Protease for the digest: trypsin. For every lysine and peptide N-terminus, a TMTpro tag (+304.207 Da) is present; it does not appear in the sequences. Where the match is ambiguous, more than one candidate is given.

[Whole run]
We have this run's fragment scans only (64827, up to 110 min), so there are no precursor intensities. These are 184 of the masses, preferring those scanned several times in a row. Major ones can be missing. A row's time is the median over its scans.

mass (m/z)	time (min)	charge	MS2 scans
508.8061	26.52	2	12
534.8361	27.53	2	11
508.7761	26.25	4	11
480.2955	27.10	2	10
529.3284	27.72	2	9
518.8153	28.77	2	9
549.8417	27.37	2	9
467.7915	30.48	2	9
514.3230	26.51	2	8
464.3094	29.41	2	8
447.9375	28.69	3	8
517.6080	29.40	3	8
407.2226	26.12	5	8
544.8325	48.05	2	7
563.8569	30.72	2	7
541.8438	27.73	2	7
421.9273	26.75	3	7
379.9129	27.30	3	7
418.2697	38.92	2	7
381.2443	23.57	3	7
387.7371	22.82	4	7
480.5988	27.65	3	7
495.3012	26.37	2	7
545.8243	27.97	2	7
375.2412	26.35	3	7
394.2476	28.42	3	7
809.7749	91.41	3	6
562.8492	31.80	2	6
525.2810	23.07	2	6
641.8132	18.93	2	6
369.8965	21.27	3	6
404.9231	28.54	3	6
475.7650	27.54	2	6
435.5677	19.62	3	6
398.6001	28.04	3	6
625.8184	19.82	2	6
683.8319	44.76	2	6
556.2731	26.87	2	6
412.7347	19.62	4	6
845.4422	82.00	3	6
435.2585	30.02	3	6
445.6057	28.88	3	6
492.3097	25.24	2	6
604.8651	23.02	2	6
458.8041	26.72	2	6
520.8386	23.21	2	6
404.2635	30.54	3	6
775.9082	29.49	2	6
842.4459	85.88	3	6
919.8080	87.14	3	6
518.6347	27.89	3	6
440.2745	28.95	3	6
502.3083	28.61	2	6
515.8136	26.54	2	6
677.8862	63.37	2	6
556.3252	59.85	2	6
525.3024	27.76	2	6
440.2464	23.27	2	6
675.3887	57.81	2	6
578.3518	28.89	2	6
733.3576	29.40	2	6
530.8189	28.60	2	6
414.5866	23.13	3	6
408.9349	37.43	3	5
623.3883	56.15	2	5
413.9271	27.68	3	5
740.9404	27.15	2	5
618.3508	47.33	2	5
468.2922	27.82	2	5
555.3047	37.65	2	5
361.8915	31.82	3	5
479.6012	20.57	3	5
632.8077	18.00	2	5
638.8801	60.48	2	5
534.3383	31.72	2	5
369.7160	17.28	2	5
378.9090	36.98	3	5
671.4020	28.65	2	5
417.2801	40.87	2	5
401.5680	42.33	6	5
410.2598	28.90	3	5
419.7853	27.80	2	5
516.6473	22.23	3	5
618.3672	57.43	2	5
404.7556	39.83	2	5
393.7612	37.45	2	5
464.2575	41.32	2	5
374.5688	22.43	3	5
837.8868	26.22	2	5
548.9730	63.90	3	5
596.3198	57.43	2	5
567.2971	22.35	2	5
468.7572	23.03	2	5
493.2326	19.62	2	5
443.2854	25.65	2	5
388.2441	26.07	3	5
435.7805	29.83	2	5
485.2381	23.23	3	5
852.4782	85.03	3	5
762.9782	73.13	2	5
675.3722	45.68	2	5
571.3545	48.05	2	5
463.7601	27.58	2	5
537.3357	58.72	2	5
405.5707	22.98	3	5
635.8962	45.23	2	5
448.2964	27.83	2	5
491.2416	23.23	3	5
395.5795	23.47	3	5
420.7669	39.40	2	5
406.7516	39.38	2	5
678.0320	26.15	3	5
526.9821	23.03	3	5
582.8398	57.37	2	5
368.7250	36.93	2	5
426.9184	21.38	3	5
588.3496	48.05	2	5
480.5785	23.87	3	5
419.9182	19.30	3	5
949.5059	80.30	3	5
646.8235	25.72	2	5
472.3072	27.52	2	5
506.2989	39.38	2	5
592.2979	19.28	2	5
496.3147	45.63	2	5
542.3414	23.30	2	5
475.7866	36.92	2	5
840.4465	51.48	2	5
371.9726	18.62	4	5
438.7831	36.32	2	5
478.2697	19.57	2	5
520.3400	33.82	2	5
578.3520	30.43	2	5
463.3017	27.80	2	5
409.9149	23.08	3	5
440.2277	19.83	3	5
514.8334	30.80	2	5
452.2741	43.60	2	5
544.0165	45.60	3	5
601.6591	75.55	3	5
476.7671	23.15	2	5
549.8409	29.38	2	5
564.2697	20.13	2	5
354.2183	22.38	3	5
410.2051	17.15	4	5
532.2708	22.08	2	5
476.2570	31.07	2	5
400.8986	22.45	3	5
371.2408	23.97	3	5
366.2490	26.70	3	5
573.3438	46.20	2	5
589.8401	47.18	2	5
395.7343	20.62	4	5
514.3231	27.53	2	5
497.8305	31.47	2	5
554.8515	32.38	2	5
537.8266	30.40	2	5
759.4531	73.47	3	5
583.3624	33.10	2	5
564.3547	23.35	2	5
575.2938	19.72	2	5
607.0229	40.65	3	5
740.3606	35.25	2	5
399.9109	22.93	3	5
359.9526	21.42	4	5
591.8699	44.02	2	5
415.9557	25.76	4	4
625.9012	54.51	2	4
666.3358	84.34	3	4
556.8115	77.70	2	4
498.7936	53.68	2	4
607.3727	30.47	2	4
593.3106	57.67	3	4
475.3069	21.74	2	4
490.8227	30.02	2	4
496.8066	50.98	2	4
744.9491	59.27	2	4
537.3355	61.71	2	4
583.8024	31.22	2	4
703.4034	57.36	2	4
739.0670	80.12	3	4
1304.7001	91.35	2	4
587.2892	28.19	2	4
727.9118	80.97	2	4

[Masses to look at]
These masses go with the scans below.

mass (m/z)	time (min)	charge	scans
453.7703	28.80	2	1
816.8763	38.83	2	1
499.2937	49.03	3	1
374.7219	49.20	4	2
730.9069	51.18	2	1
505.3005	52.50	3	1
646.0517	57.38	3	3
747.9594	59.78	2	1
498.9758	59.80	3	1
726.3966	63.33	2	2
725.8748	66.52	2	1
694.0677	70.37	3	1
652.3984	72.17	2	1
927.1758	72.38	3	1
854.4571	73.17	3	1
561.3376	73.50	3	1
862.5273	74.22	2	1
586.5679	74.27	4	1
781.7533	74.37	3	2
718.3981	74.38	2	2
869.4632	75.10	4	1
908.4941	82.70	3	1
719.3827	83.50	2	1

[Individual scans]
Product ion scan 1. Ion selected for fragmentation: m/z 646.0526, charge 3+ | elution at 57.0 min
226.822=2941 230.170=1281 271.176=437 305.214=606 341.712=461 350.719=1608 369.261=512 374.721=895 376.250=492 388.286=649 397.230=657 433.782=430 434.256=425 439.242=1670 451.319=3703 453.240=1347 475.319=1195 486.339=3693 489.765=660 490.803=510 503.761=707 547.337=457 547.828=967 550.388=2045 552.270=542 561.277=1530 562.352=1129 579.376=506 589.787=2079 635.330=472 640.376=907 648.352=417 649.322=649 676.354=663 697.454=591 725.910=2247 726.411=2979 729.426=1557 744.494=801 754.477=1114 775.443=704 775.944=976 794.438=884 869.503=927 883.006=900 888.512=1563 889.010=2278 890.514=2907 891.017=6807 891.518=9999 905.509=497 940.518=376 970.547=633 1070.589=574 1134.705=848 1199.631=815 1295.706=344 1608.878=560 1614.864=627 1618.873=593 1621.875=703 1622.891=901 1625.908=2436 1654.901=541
Peak identities:
mz,ion
486.339,y4
729.426,y7
1070.589,y10
1199.631,y11
369.261,b1 2+
433.782,b2 2+
490.803,b3 2+
547.828,b4 2+
725.910,b8 2+
775.443,b9 2+
271.176,y2-NH3
640.376,precursor-NH3 3+
305.214,intact tag
726.411,b8 2+ M+1
775.944,b9 2+ M+1
Hits:
1. KENNLGADVVLR, confident, 99%

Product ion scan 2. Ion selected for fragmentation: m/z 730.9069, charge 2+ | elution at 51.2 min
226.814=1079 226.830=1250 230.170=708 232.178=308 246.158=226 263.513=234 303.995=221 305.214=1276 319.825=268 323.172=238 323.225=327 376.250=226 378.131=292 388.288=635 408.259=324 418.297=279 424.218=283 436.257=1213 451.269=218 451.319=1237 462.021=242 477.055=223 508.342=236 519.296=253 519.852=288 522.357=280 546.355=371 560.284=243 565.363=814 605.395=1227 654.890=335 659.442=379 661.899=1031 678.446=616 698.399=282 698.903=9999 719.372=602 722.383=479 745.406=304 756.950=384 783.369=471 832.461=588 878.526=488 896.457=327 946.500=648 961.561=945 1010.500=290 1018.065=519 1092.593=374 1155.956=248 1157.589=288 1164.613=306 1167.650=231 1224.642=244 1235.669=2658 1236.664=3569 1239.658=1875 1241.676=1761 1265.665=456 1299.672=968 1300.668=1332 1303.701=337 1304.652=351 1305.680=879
Peak identities:
mz,ion
451.319,y1
565.363,y2
678.446,y3
878.526,y5
436.257,b1
783.369,b4
896.457,b5
1010.500,b6
961.561,y6-CH4SO
519.296,b2-CH4SO
719.372,b4-CH4SO
832.461,b5-CH4SO
946.500,b6-CH4SO
408.259,a1
305.214,intact tag
Hits:
1. MM[Oxidation]AEINK, probable, 85%

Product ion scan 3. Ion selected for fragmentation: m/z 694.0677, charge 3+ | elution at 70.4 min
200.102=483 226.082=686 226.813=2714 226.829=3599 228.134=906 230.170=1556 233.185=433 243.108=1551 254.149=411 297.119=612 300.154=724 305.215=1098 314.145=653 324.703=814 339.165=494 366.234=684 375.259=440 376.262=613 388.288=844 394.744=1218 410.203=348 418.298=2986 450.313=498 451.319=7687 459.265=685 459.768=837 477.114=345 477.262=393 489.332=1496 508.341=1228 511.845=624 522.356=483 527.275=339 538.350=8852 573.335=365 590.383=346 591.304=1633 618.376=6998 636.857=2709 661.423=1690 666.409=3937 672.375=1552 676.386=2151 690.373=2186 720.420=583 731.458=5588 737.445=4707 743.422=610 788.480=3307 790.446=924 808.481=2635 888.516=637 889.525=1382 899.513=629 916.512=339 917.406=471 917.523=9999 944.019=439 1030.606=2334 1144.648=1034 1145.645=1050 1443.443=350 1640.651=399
Peak identities:
mz,ion
451.319,y1
538.350,y2
666.409,y3
737.445,y4
808.481,y5
418.298,b1
489.332,b2
618.376,b3
731.458,b4
788.480,b5
917.523,b6
1030.606,b7
1144.648,b8
324.703,y3-H2O 2+
720.420,y4-NH3
459.768,y6-H2O 2+
1145.645,y8-H2O
573.335,y8-H2O 2+
899.513,b6-H2O
590.383,a3
889.525,a6
200.102,internal QA
228.134,internal LN
243.108,internal NQ
300.154,internal EIG
314.145,internal NQA
305.215,intact tag
Hits:
1. IAEIGELNQAAQSK, confident, 99%

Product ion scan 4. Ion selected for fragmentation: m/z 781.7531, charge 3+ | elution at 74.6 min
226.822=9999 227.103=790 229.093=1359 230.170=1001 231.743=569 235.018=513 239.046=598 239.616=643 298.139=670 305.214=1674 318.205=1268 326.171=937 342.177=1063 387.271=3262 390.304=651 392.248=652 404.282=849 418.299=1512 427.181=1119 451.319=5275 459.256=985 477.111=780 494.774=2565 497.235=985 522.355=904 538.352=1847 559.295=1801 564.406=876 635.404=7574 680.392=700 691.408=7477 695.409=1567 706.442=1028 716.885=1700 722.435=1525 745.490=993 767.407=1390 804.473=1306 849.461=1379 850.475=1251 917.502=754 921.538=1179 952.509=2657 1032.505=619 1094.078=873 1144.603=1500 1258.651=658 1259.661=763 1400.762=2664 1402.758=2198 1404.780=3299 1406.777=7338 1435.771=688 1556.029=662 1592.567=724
Peak identities:
mz,ion
451.319,y1
538.352,y2
635.404,y3
318.205,y3 2+
722.435,y4
921.538,y6
392.248,b1
691.408,b3
917.502,b5
1259.661,b9
298.139,internal PEA
427.181,internal PEAE
305.214,intact tag
Hits:
1. SWLPEAEAAYAQSPSK, confident, 99%

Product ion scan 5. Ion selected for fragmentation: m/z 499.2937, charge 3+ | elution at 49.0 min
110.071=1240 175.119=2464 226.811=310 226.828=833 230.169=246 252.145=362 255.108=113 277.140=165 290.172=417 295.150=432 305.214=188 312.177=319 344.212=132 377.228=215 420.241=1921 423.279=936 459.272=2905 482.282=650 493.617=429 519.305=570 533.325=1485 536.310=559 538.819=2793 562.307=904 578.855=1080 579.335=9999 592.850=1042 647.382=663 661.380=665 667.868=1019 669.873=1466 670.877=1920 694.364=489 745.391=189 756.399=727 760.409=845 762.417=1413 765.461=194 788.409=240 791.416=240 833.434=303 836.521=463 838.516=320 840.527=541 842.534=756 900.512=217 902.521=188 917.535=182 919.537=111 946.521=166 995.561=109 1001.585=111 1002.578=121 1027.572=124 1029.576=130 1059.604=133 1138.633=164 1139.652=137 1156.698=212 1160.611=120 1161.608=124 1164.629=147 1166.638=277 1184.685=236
Peak identities:
mz,ion
175.119,y1
312.177,y2
482.282,y4
579.335,y5
290.172,y5 2+
694.364,y6
538.819,y9 2+
420.241,b1
533.325,b2
917.535,b5
459.272,b5 2+
536.310,b7 2+
1184.685,b8
592.850,b8 2+
661.380,b9 2+
295.150,y2-NH3
562.307,y5-NH3
833.434,y7-NH3
946.521,y8-NH3
1059.604,y9-NH3
900.512,b5-NH3
1156.698,a8
493.617,precursor-NH3 3+
110.071,immonium H
305.214,intact tag
Hits:
1. DLLRDPGLHR, confident, 99%

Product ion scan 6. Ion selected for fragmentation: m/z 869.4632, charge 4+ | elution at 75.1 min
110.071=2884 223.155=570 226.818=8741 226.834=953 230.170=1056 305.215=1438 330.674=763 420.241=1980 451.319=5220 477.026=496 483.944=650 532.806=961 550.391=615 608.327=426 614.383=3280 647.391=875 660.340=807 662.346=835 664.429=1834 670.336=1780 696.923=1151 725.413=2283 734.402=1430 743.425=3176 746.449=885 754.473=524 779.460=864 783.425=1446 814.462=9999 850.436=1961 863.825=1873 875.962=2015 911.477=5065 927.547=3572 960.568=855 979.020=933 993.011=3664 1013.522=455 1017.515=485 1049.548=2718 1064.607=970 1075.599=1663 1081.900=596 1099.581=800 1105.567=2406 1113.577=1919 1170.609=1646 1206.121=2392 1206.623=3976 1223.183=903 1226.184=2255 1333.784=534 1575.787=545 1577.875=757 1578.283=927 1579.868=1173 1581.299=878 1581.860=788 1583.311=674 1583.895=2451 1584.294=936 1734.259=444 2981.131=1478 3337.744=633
Peak identities:
mz,ion
451.319,y1
614.383,y2
743.425,y3
814.462,y4
927.547,y5
1064.607,y6
532.806,y6 2+
1013.522,y15 2+
420.241,b1
670.336,b3
783.425,b4
1017.515,b6
725.413,b7 2+
875.962,b10 2+
911.477,b11 2+
993.011,b12 2+
1049.548,b13 2+
1113.577,b14 2+
1170.609,b15 2+
1206.121,b16 2+
110.071,immonium H
305.215,intact tag
1206.623,b16 2+ M+1
Hits:
1. DSYISFKGDEAYLQNAHIAEYK, confident, 99%
Looks chimeric with: TVNDILDNVK (2+, m/z 870.01): y2 550.391, y3 664.429, b4 734.402, y4 779.460, b6 960.568, b7 1075.599

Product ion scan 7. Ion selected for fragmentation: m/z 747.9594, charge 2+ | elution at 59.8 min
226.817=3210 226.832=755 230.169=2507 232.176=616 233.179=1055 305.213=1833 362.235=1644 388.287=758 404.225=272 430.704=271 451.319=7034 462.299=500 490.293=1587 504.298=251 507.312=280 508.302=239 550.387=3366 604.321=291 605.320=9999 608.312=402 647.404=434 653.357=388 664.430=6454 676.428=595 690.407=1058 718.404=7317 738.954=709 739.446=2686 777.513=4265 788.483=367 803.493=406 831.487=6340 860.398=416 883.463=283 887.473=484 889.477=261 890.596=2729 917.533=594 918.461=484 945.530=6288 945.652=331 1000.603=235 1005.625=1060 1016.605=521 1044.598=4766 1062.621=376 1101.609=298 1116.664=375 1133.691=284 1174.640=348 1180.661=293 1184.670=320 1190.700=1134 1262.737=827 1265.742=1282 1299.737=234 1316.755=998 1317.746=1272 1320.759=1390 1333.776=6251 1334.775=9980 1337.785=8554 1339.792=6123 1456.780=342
Peak identities:
mz,ion
451.319,y1
550.387,y2
664.430,y3
777.513,y4
890.596,y5
1005.625,y6
1133.691,y7
362.235,b1
490.293,b2
605.320,b3
718.404,b4
831.487,b5
945.530,b6
1044.598,b7
647.404,y3-NH3
1116.664,y7-NH3
462.299,a2
690.407,a4
803.493,a5
917.533,a6
1016.605,a7
738.954,precursor-H2O 2+
739.446,precursor-NH3 2+
305.213,intact tag
Hits:
1. GQDIINVK, confident, 99%

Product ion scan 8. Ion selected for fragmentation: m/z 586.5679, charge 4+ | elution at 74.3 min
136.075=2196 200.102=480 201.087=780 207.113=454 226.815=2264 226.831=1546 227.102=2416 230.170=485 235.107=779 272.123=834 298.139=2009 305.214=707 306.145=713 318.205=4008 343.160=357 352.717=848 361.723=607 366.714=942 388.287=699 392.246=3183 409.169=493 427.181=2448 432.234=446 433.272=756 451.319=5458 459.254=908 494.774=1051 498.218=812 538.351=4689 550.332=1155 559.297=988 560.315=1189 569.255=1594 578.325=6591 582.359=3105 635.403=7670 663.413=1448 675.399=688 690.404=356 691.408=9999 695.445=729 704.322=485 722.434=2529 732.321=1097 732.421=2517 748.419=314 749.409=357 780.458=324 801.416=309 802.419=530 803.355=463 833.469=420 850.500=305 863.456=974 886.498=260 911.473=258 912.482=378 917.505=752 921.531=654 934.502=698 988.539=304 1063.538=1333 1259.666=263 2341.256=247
Same neutral mass as scan 4, at another charge and at about the same time. Shared peaks include scan 4's b5, b9, y1, y2, y3, y3 2+, y4 and y6.
Peak identities:
mz,ion
451.319,y1
538.351,y2
635.403,y3
318.205,y3 2+
722.434,y4
361.723,y4 2+
850.500,y5
921.531,y6
392.246,b1
578.325,b2
691.408,b3
917.505,b5
988.539,b6
1259.666,b9
352.717,y4-H2O 2+
833.469,y5-NH3
560.315,b2-H2O
550.332,a2
663.413,a3
200.102,internal AQ
201.087,internal EA
207.113,internal AY-CO
227.102,internal PE
235.107,internal AY
272.123,internal AEA
298.139,internal PEA
306.145,internal AAY
343.160,internal AEAA
427.181,internal PEAE
498.218,internal PEAEA
569.255,internal PEAEAA
136.075,immonium Y
305.214,intact tag
Hits:
1. SWLPEAEAAYAQSPSK, confident, 99%
Looks chimeric with: QIEGMAEIMK (3+, m/z 586.66): y2 582.359, b3 675.399, y3 695.445, b4 732.421, b5 863.456, b6 934.502, b7 1063.538

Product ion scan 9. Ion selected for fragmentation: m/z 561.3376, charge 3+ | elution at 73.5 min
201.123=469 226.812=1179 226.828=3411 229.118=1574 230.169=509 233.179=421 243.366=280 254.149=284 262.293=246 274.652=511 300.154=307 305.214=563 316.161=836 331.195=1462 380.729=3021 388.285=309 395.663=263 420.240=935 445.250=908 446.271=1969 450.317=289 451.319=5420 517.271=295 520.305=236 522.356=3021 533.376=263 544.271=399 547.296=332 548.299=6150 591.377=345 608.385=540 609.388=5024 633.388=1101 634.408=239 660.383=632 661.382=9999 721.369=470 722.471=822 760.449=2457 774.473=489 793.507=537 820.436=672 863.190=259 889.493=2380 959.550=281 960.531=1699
Peak identities:
mz,ion
451.319,y1
522.356,y2
609.388,y3
722.471,y4
793.507,y5
420.240,b1
548.299,b2
661.382,b3
760.449,b4
889.493,b5
960.531,b6
591.377,y3-H2O
520.305,a2
633.388,a3
201.123,internal LS
229.118,internal VE
300.154,internal VEA
305.214,intact tag
Hits:
1. DQIVEALSAK, confident, 99%

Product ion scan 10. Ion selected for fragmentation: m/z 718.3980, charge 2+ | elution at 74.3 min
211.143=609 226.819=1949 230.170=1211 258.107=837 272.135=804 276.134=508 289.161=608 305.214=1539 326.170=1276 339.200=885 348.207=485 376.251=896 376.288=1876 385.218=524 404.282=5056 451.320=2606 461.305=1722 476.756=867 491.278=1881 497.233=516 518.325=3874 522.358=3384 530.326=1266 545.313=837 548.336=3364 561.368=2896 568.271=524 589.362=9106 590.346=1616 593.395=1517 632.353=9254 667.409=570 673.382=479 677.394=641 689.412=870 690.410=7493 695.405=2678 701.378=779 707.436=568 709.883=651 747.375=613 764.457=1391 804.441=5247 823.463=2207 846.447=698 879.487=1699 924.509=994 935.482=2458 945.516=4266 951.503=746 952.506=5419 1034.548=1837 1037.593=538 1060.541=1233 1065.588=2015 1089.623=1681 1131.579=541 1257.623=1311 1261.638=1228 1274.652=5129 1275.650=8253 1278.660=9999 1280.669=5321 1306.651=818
Peak identities:
mz,ion
289.161,y2
632.353,y5
747.375,y6
846.447,y7
945.516,y8
1060.541,y9
376.251,b1
491.278,b2
590.346,b3
689.412,b4
804.441,b5
935.482,b6
1034.548,b7
272.135,y2-NH3
385.218,y3-NH3
709.883,precursor-NH3 2+
305.214,intact tag
Hits:
1. ADVVDMVINR, confident, 99%
Looks chimeric with: GVSFQELPIDGNAAK (3+, m/z 718.74): y1 451.320, b2 461.305, y2 522.358, b3 548.336, y3 593.395, b4 695.405, y4 707.436, y5 764.457, b5 823.463, y6 879.487, b6 952.506, b7 1065.588, y8 1089.623

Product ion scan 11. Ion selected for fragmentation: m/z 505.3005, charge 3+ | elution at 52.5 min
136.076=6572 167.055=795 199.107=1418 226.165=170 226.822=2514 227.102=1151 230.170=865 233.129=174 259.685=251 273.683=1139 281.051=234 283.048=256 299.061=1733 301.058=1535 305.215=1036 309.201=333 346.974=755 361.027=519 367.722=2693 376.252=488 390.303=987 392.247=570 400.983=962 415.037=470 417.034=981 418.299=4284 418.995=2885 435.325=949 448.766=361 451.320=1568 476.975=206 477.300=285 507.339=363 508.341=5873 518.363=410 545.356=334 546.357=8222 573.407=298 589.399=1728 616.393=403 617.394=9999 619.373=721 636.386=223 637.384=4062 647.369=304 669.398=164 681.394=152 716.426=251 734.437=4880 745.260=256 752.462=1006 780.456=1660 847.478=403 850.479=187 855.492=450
Peak identities:
mz,ion
451.320,y1
226.165,y1 2+
508.341,y2
637.384,y3
734.437,y4
367.722,y4 2+
418.299,b1
546.357,b2
617.394,b3
780.456,b4
619.373,y3-H2O
716.426,y4-H2O
390.303,a1
518.363,a2
589.399,a3
752.462,a4
199.107,internal PE-CO
227.102,internal PE
136.076,immonium Y
305.215,intact tag
Hits:
1. IQAYPEGK, confident, 99%

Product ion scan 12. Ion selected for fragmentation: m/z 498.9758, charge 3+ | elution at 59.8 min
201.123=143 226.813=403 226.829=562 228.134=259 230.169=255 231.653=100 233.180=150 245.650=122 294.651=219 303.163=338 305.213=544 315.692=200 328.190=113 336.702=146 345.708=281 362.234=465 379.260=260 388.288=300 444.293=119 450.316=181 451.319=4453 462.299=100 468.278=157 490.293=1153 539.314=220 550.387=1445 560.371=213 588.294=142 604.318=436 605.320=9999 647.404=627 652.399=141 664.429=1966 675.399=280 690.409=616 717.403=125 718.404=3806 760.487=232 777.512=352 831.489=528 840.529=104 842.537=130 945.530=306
The same neutral mass as scan 7, in a different charge state and at about the same time. Recurring here: scan 7's b3, b4, b5, b6, y1, y2, y3 and y4.
Peak identities:
mz,ion
451.319,y1
550.387,y2
664.429,y3
777.512,y4
362.234,b1
490.293,b2
605.320,b3
718.404,b4
831.489,b5
945.530,b6
647.404,y3-NH3
760.487,y4-NH3
588.294,b3-NH3
462.299,a2
690.409,a4
228.134,internal IN
305.213,intact tag
Hits:
1. GQDIINVK, confident, 99%

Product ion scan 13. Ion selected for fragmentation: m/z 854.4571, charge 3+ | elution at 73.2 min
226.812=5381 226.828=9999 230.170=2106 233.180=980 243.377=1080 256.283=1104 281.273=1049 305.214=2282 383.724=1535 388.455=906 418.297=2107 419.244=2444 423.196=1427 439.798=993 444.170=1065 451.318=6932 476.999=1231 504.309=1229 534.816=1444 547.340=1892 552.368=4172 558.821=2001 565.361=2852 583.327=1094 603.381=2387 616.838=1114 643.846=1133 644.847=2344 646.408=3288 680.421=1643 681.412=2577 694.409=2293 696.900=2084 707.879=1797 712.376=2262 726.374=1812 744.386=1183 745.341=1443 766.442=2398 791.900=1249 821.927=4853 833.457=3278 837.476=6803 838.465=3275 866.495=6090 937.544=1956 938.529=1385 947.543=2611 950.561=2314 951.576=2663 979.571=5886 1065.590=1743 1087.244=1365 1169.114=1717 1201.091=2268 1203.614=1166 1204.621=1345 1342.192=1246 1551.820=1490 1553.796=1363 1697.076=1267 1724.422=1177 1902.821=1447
Peak identities:
mz,ion
451.318,y1
565.361,y2
694.409,y3
791.900,y11 2+
418.297,b1
547.340,b2
646.408,b3
866.495,b5
979.571,b6
558.821,b7 2+
644.847,b9 2+
726.374,b10 2+
947.543,y6-CH4SO
951.576,a6
423.196,internal GIHN[Deamidated]
305.214,intact tag
Hits:
1. LEVYGIHN[Deamidated]GYVGM[Oxidation]IENK, probable, 95%

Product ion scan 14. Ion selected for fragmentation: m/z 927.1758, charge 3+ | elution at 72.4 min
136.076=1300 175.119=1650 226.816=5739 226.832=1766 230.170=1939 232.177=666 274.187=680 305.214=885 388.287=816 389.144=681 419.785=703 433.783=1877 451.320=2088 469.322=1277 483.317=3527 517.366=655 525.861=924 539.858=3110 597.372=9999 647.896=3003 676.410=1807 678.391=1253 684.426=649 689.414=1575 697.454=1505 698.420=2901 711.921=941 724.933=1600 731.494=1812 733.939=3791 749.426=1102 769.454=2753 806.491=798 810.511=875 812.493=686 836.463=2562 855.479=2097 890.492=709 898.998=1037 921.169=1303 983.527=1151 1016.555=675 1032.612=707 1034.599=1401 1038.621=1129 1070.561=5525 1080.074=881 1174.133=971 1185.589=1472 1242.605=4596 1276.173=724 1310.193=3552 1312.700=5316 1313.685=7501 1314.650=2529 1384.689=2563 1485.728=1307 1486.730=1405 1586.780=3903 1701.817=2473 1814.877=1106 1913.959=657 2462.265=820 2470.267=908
Peak identities:
mz,ion
175.119,y1
274.187,y2
678.391,y6
749.426,y7
836.463,y8
983.527,y9
1070.561,y10
1185.589,y11
1242.605,y12
1384.689,y14
1485.728,y15
1586.780,y16
1701.817,y17
1814.877,y18
1913.959,y19
433.783,b2 2+
483.317,b3 2+
539.858,b4 2+
597.372,b5 2+
647.896,b6 2+
698.420,b7 2+
733.939,b8 2+
769.454,b9 2+
855.479,b11 2+
898.998,b12 2+
1080.074,b16 2+
689.414,b7-H2O 2+
724.933,b8-H2O 2+
921.169,precursor-H2O 3+
136.076,immonium Y
305.214,intact tag
1486.730,y15 M+1
Hits:
1. EKVIDTTAAGDSFSAGYLAVR, confident, 98%

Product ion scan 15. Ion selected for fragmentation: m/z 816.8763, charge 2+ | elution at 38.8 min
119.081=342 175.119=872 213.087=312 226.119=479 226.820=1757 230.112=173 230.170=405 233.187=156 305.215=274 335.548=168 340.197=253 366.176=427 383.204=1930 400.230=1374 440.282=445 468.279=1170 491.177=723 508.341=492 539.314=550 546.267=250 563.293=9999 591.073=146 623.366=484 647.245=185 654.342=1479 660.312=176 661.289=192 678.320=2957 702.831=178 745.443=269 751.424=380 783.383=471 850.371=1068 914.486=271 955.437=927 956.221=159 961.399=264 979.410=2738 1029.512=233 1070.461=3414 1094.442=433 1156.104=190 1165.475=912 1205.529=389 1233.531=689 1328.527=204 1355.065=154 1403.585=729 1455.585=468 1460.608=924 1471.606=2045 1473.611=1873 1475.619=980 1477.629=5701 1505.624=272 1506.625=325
Peak identities:
mz,ion
175.119,y1
400.230,y3
563.293,y4
678.320,y5
850.371,y7
979.410,y8
1094.442,y9
1165.475,y10
468.279,b1
539.314,b2
654.342,b3
783.383,b4
955.437,b6
1070.461,b7
1233.531,b8
383.204,y3-NH3
546.267,y4-NH3
660.312,y5-H2O
661.289,y5-NH3
961.399,y8-H2O
440.282,a1
1205.529,a8
226.119,internal PQ
491.177,internal DDYP
305.215,intact tag
Hits:
1. YADEGDDYPQR, confident, 99%

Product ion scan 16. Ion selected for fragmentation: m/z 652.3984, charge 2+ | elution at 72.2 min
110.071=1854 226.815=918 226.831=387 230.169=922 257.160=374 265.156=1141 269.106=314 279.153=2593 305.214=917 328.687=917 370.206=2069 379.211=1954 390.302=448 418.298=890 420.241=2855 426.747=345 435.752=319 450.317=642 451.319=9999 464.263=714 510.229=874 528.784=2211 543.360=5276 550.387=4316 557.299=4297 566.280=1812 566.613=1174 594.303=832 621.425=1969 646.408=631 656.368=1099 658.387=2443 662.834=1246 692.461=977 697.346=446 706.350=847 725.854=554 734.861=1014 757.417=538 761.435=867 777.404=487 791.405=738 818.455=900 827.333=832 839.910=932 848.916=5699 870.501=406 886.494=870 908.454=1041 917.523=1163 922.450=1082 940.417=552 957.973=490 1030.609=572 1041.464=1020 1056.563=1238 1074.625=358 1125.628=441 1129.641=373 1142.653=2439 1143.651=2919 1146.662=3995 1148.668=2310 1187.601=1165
Peak identities:
mz,ion
543.360,y5
658.387,y6
886.494,y8
418.298,b1
646.408,b3
761.435,b4
818.455,b5
917.523,b6
1030.609,b7
257.160,y2-NH3
390.302,a1
305.214,intact tag
Hits:
1. ILDDGVLVR, confident, 99%
Looks chimeric with: DHVTLGEMHSGLDFAAAVK (4+, m/z 652.35): y1 451.319, y2 550.387, b2 557.299, y3 621.425, b3 656.368, y4 692.461, b4 757.417, b5 870.501, b7 1056.563, b8 1187.601

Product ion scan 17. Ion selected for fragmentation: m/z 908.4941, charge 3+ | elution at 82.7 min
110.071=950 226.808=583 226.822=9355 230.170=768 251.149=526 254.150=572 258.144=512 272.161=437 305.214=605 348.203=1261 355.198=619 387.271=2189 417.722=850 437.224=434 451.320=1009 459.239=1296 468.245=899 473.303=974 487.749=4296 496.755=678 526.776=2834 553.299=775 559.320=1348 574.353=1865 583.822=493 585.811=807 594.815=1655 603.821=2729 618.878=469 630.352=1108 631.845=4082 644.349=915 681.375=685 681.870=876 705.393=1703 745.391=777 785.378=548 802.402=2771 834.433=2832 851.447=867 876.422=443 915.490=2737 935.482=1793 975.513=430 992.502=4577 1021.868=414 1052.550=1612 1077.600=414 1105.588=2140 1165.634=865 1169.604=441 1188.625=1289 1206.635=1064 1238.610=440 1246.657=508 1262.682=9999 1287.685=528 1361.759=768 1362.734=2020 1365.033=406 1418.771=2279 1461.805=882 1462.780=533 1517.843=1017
Peak identities:
mz,ion
387.271,y3
559.320,y5
802.402,y7
915.490,y8
1052.550,y9
526.776,y9 2+
1165.634,y10
1262.682,y11
631.845,y11 2+
1361.759,y12
681.375,y12 2+
1418.771,y13
1517.843,y14
473.303,b2
574.353,b3
705.393,b4
834.433,b5
935.482,b6
992.502,b7
1105.588,b8
1206.635,b9
1362.734,b11
1461.805,b12
785.378,y7-NH3
1188.625,b9-H2O
1287.685,b10-H2O
251.149,internal LH
254.150,internal GVP
258.144,internal TVG
272.161,internal TGL
348.203,internal PLH
110.071,immonium H
305.214,intact tag
Hits:
1. PATMETGLTVGVPLHINEGDVLR, confident, 99%

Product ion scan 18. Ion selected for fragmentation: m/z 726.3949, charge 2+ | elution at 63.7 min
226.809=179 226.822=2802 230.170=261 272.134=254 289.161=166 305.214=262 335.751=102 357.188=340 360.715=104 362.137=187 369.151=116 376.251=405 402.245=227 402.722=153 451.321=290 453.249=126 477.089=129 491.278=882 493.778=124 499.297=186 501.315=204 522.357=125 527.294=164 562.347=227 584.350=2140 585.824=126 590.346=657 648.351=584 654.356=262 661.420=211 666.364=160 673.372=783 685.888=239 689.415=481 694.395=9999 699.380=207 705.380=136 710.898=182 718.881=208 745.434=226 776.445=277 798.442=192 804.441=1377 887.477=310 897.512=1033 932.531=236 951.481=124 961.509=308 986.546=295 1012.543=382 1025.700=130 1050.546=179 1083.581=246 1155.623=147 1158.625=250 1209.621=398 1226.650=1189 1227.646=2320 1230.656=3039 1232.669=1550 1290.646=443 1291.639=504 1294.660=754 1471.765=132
Compared with scan 10, this peptide measures about 15.99 Da heavier. Recurring here: scan 10's b1, b2, b3, b4, b5 and y2. Moved by the same mass: that scan's b6 to 951.481, b7 to 1050.546, y5 to 648.351, y8 to 961.509.
Peak identities:
mz,ion
289.161,y2
402.245,y3
501.315,y4
648.351,y5
961.509,y8
376.251,b1
491.278,b2
590.346,b3
689.415,b4
804.441,b5
951.481,b6
1050.546,b7
272.134,y2-NH3
584.350,y5-CH4SO
699.380,y6-CH4SO
798.442,y7-CH4SO
897.512,y8-CH4SO
1012.543,y9-CH4SO
887.477,b6-CH4SO
986.546,b7-CH4SO
562.347,a3
661.420,a4
776.445,a5
694.395,precursor-CH4SO 2+
305.214,intact tag
Hits:
1. ADVVDM[Oxidation]VINR, confident, 99%

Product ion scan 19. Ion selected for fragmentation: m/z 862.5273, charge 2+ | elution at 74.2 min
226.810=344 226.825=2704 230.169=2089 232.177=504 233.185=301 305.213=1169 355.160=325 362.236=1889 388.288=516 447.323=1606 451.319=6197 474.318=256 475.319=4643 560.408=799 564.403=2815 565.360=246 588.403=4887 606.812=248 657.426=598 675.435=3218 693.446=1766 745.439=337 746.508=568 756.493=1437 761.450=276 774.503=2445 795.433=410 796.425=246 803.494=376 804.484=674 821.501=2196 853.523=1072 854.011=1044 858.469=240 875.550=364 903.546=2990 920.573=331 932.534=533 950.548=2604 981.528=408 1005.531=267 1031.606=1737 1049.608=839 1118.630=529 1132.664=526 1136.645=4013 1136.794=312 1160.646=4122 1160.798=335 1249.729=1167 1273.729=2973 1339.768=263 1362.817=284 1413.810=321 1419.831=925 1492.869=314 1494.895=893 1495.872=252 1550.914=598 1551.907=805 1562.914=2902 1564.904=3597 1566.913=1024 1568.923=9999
Peak identities:
mz,ion
451.319,y1
564.403,y2
693.446,y3
821.501,y4
950.548,y5
1049.608,y6
1136.645,y7
1249.729,y8
1362.817,y9
362.236,b1
475.319,b2
588.403,b3
675.435,b4
774.503,b5
903.546,b6
1031.606,b7
1160.646,b8
1273.729,b9
803.494,y4-H2O
804.484,y4-NH3
932.534,y5-H2O
1118.630,y7-H2O
657.426,b4-H2O
756.493,b5-H2O
447.323,a2
560.408,a3
746.508,a5
875.550,a6
853.523,precursor-H2O 2+
854.011,precursor-NH3 2+
305.213,intact tag
Hits:
1. GLISVEQEIK, confident, 99%

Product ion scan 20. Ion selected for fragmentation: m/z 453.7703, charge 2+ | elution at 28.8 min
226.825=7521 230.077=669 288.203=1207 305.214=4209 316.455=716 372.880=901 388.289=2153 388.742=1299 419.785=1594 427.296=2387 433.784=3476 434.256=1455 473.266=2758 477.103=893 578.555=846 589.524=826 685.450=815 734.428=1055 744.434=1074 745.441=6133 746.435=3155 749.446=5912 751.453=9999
Peak identities: no ion series assigned
Hits: unknown

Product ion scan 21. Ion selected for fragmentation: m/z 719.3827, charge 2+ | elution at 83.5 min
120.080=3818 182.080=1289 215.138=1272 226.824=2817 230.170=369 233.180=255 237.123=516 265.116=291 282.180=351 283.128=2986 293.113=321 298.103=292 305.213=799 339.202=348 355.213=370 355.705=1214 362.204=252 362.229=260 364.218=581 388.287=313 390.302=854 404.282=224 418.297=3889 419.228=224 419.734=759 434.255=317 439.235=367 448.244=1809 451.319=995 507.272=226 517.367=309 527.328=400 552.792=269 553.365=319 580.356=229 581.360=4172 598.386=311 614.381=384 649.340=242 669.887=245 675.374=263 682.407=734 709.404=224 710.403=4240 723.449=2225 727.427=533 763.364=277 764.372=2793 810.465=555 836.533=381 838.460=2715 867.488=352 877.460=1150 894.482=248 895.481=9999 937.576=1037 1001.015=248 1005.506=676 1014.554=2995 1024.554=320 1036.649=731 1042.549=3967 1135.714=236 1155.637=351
Peak identities:
mz,ion
182.080,y1
283.128,y2
418.297,b1
581.360,b2
710.403,b3
838.460,b4
895.481,b5
1042.549,b6
1155.637,b7
265.116,y2-H2O
390.302,a1
553.365,a2
682.407,a3
810.465,a4
867.488,a5
1014.554,a6
215.138,internal IT
293.113,internal YE
362.204,internal FIT
419.228,internal GFIT
120.080,immonium F
305.213,intact tag
Hits:
1. LYEQGFITY, confident, 99%

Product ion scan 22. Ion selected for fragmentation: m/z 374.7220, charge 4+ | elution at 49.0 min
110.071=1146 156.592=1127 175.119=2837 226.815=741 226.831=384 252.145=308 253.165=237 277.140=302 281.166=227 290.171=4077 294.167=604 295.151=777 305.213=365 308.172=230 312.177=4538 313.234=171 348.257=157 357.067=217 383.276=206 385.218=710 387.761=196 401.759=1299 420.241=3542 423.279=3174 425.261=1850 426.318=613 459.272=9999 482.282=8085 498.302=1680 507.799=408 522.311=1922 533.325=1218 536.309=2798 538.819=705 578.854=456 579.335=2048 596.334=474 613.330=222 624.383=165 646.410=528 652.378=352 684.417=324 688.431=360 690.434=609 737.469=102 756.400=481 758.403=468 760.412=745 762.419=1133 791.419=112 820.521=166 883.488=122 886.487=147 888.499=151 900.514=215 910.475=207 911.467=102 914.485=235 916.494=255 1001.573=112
The same neutral mass as scan 5, in a different charge state and at about the same time. Recurring here: scan 5's b5 2+, b7 2+, y1, y2, y4, y5, y5 2+ and y9 2+.
Peak identities:
mz,ion
175.119,y1
312.177,y2
156.592,y2 2+
425.261,y3
482.282,y4
579.335,y5
290.171,y5 2+
538.819,y9 2+
420.241,b1
533.325,b2
646.410,b3
401.759,b4 2+
459.272,b5 2+
507.799,b6 2+
536.309,b7 2+
294.167,y2-H2O
295.151,y2-NH3
900.514,b5-NH3
652.378,b9-H2O 2+
308.172,internal GLH
383.276,internal LLR
385.218,internal LRD
498.302,internal LLRD
110.071,immonium H
305.213,intact tag
Hits:
1. DLLRDPGLHR, confident, 99%

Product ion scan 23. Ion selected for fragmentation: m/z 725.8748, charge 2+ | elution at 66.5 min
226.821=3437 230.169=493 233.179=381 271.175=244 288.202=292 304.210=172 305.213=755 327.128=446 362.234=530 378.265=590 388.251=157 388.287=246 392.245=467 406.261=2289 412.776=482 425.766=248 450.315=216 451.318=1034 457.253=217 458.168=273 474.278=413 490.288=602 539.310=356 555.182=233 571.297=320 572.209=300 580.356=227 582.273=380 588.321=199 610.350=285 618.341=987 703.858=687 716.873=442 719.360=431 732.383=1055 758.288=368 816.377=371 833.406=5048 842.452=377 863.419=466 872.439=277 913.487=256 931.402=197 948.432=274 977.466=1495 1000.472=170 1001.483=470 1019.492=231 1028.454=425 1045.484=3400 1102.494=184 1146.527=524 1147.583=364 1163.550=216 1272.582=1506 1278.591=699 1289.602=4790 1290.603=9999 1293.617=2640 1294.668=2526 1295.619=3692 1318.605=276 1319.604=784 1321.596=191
Peak identities:
mz,ion
288.202,y2
474.278,y3
588.321,y4
719.360,y5
833.406,y6
948.432,y7
1045.484,y8
406.261,b1
618.341,b3
732.383,b4
863.419,b5
977.466,b6
1163.550,b7
271.175,y2-NH3
457.253,y3-NH3
571.297,y4-NH3
816.377,y6-NH3
931.402,y7-NH3
1028.454,y8-NH3
1146.527,b7-NH3
378.265,a1
716.873,precursor-H2O 2+
327.128,internal PDN
458.168,internal PDNM
572.209,internal PDNMN
758.288,internal PDNMNW
305.213,intact tag
Hits:
1. TPDNMNWLR, confident, 99%
Looks chimeric with: SFADFEK (2+, m/z 726.41): y1 451.318, b2 539.310, y2 580.356, b3 610.350, y4 842.452, b5 872.439, y5 913.487, b6 1001.483

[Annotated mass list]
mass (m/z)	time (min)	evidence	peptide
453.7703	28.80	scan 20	not assigned
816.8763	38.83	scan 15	YADEGDDYPQR
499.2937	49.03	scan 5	DLLRDPGLHR
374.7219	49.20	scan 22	DLLRDPGLHR
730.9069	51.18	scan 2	MM[Oxidation]AEINK
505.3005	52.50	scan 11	IQAYPEGK
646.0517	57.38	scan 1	KENNLGADVVLR
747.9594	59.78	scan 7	GQDIINVK
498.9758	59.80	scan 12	GQDIINVK
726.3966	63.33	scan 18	ADVVDM[Oxidation]VINR
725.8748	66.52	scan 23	TPDNMNWLR
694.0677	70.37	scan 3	IAEIGELNQAAQSK
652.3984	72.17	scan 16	ILDDGVLVR
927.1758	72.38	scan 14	EKVIDTTAAGDSFSAGYLAVR
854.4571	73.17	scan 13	LEVYGIHN[Deamidated]GYVGM[Oxidation]IENK
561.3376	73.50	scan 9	DQIVEALSAK
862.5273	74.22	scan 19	GLISVEQEIK
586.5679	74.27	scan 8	SWLPEAEAAYAQSPSK
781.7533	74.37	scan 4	SWLPEAEAAYAQSPSK
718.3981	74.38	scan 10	ADVVDMVINR
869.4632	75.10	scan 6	DSYISFKGDEAYLQNAHIAEYK
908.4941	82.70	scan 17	PATMETGLTVGVPLHINEGDVLR
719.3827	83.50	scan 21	LYEQGFITY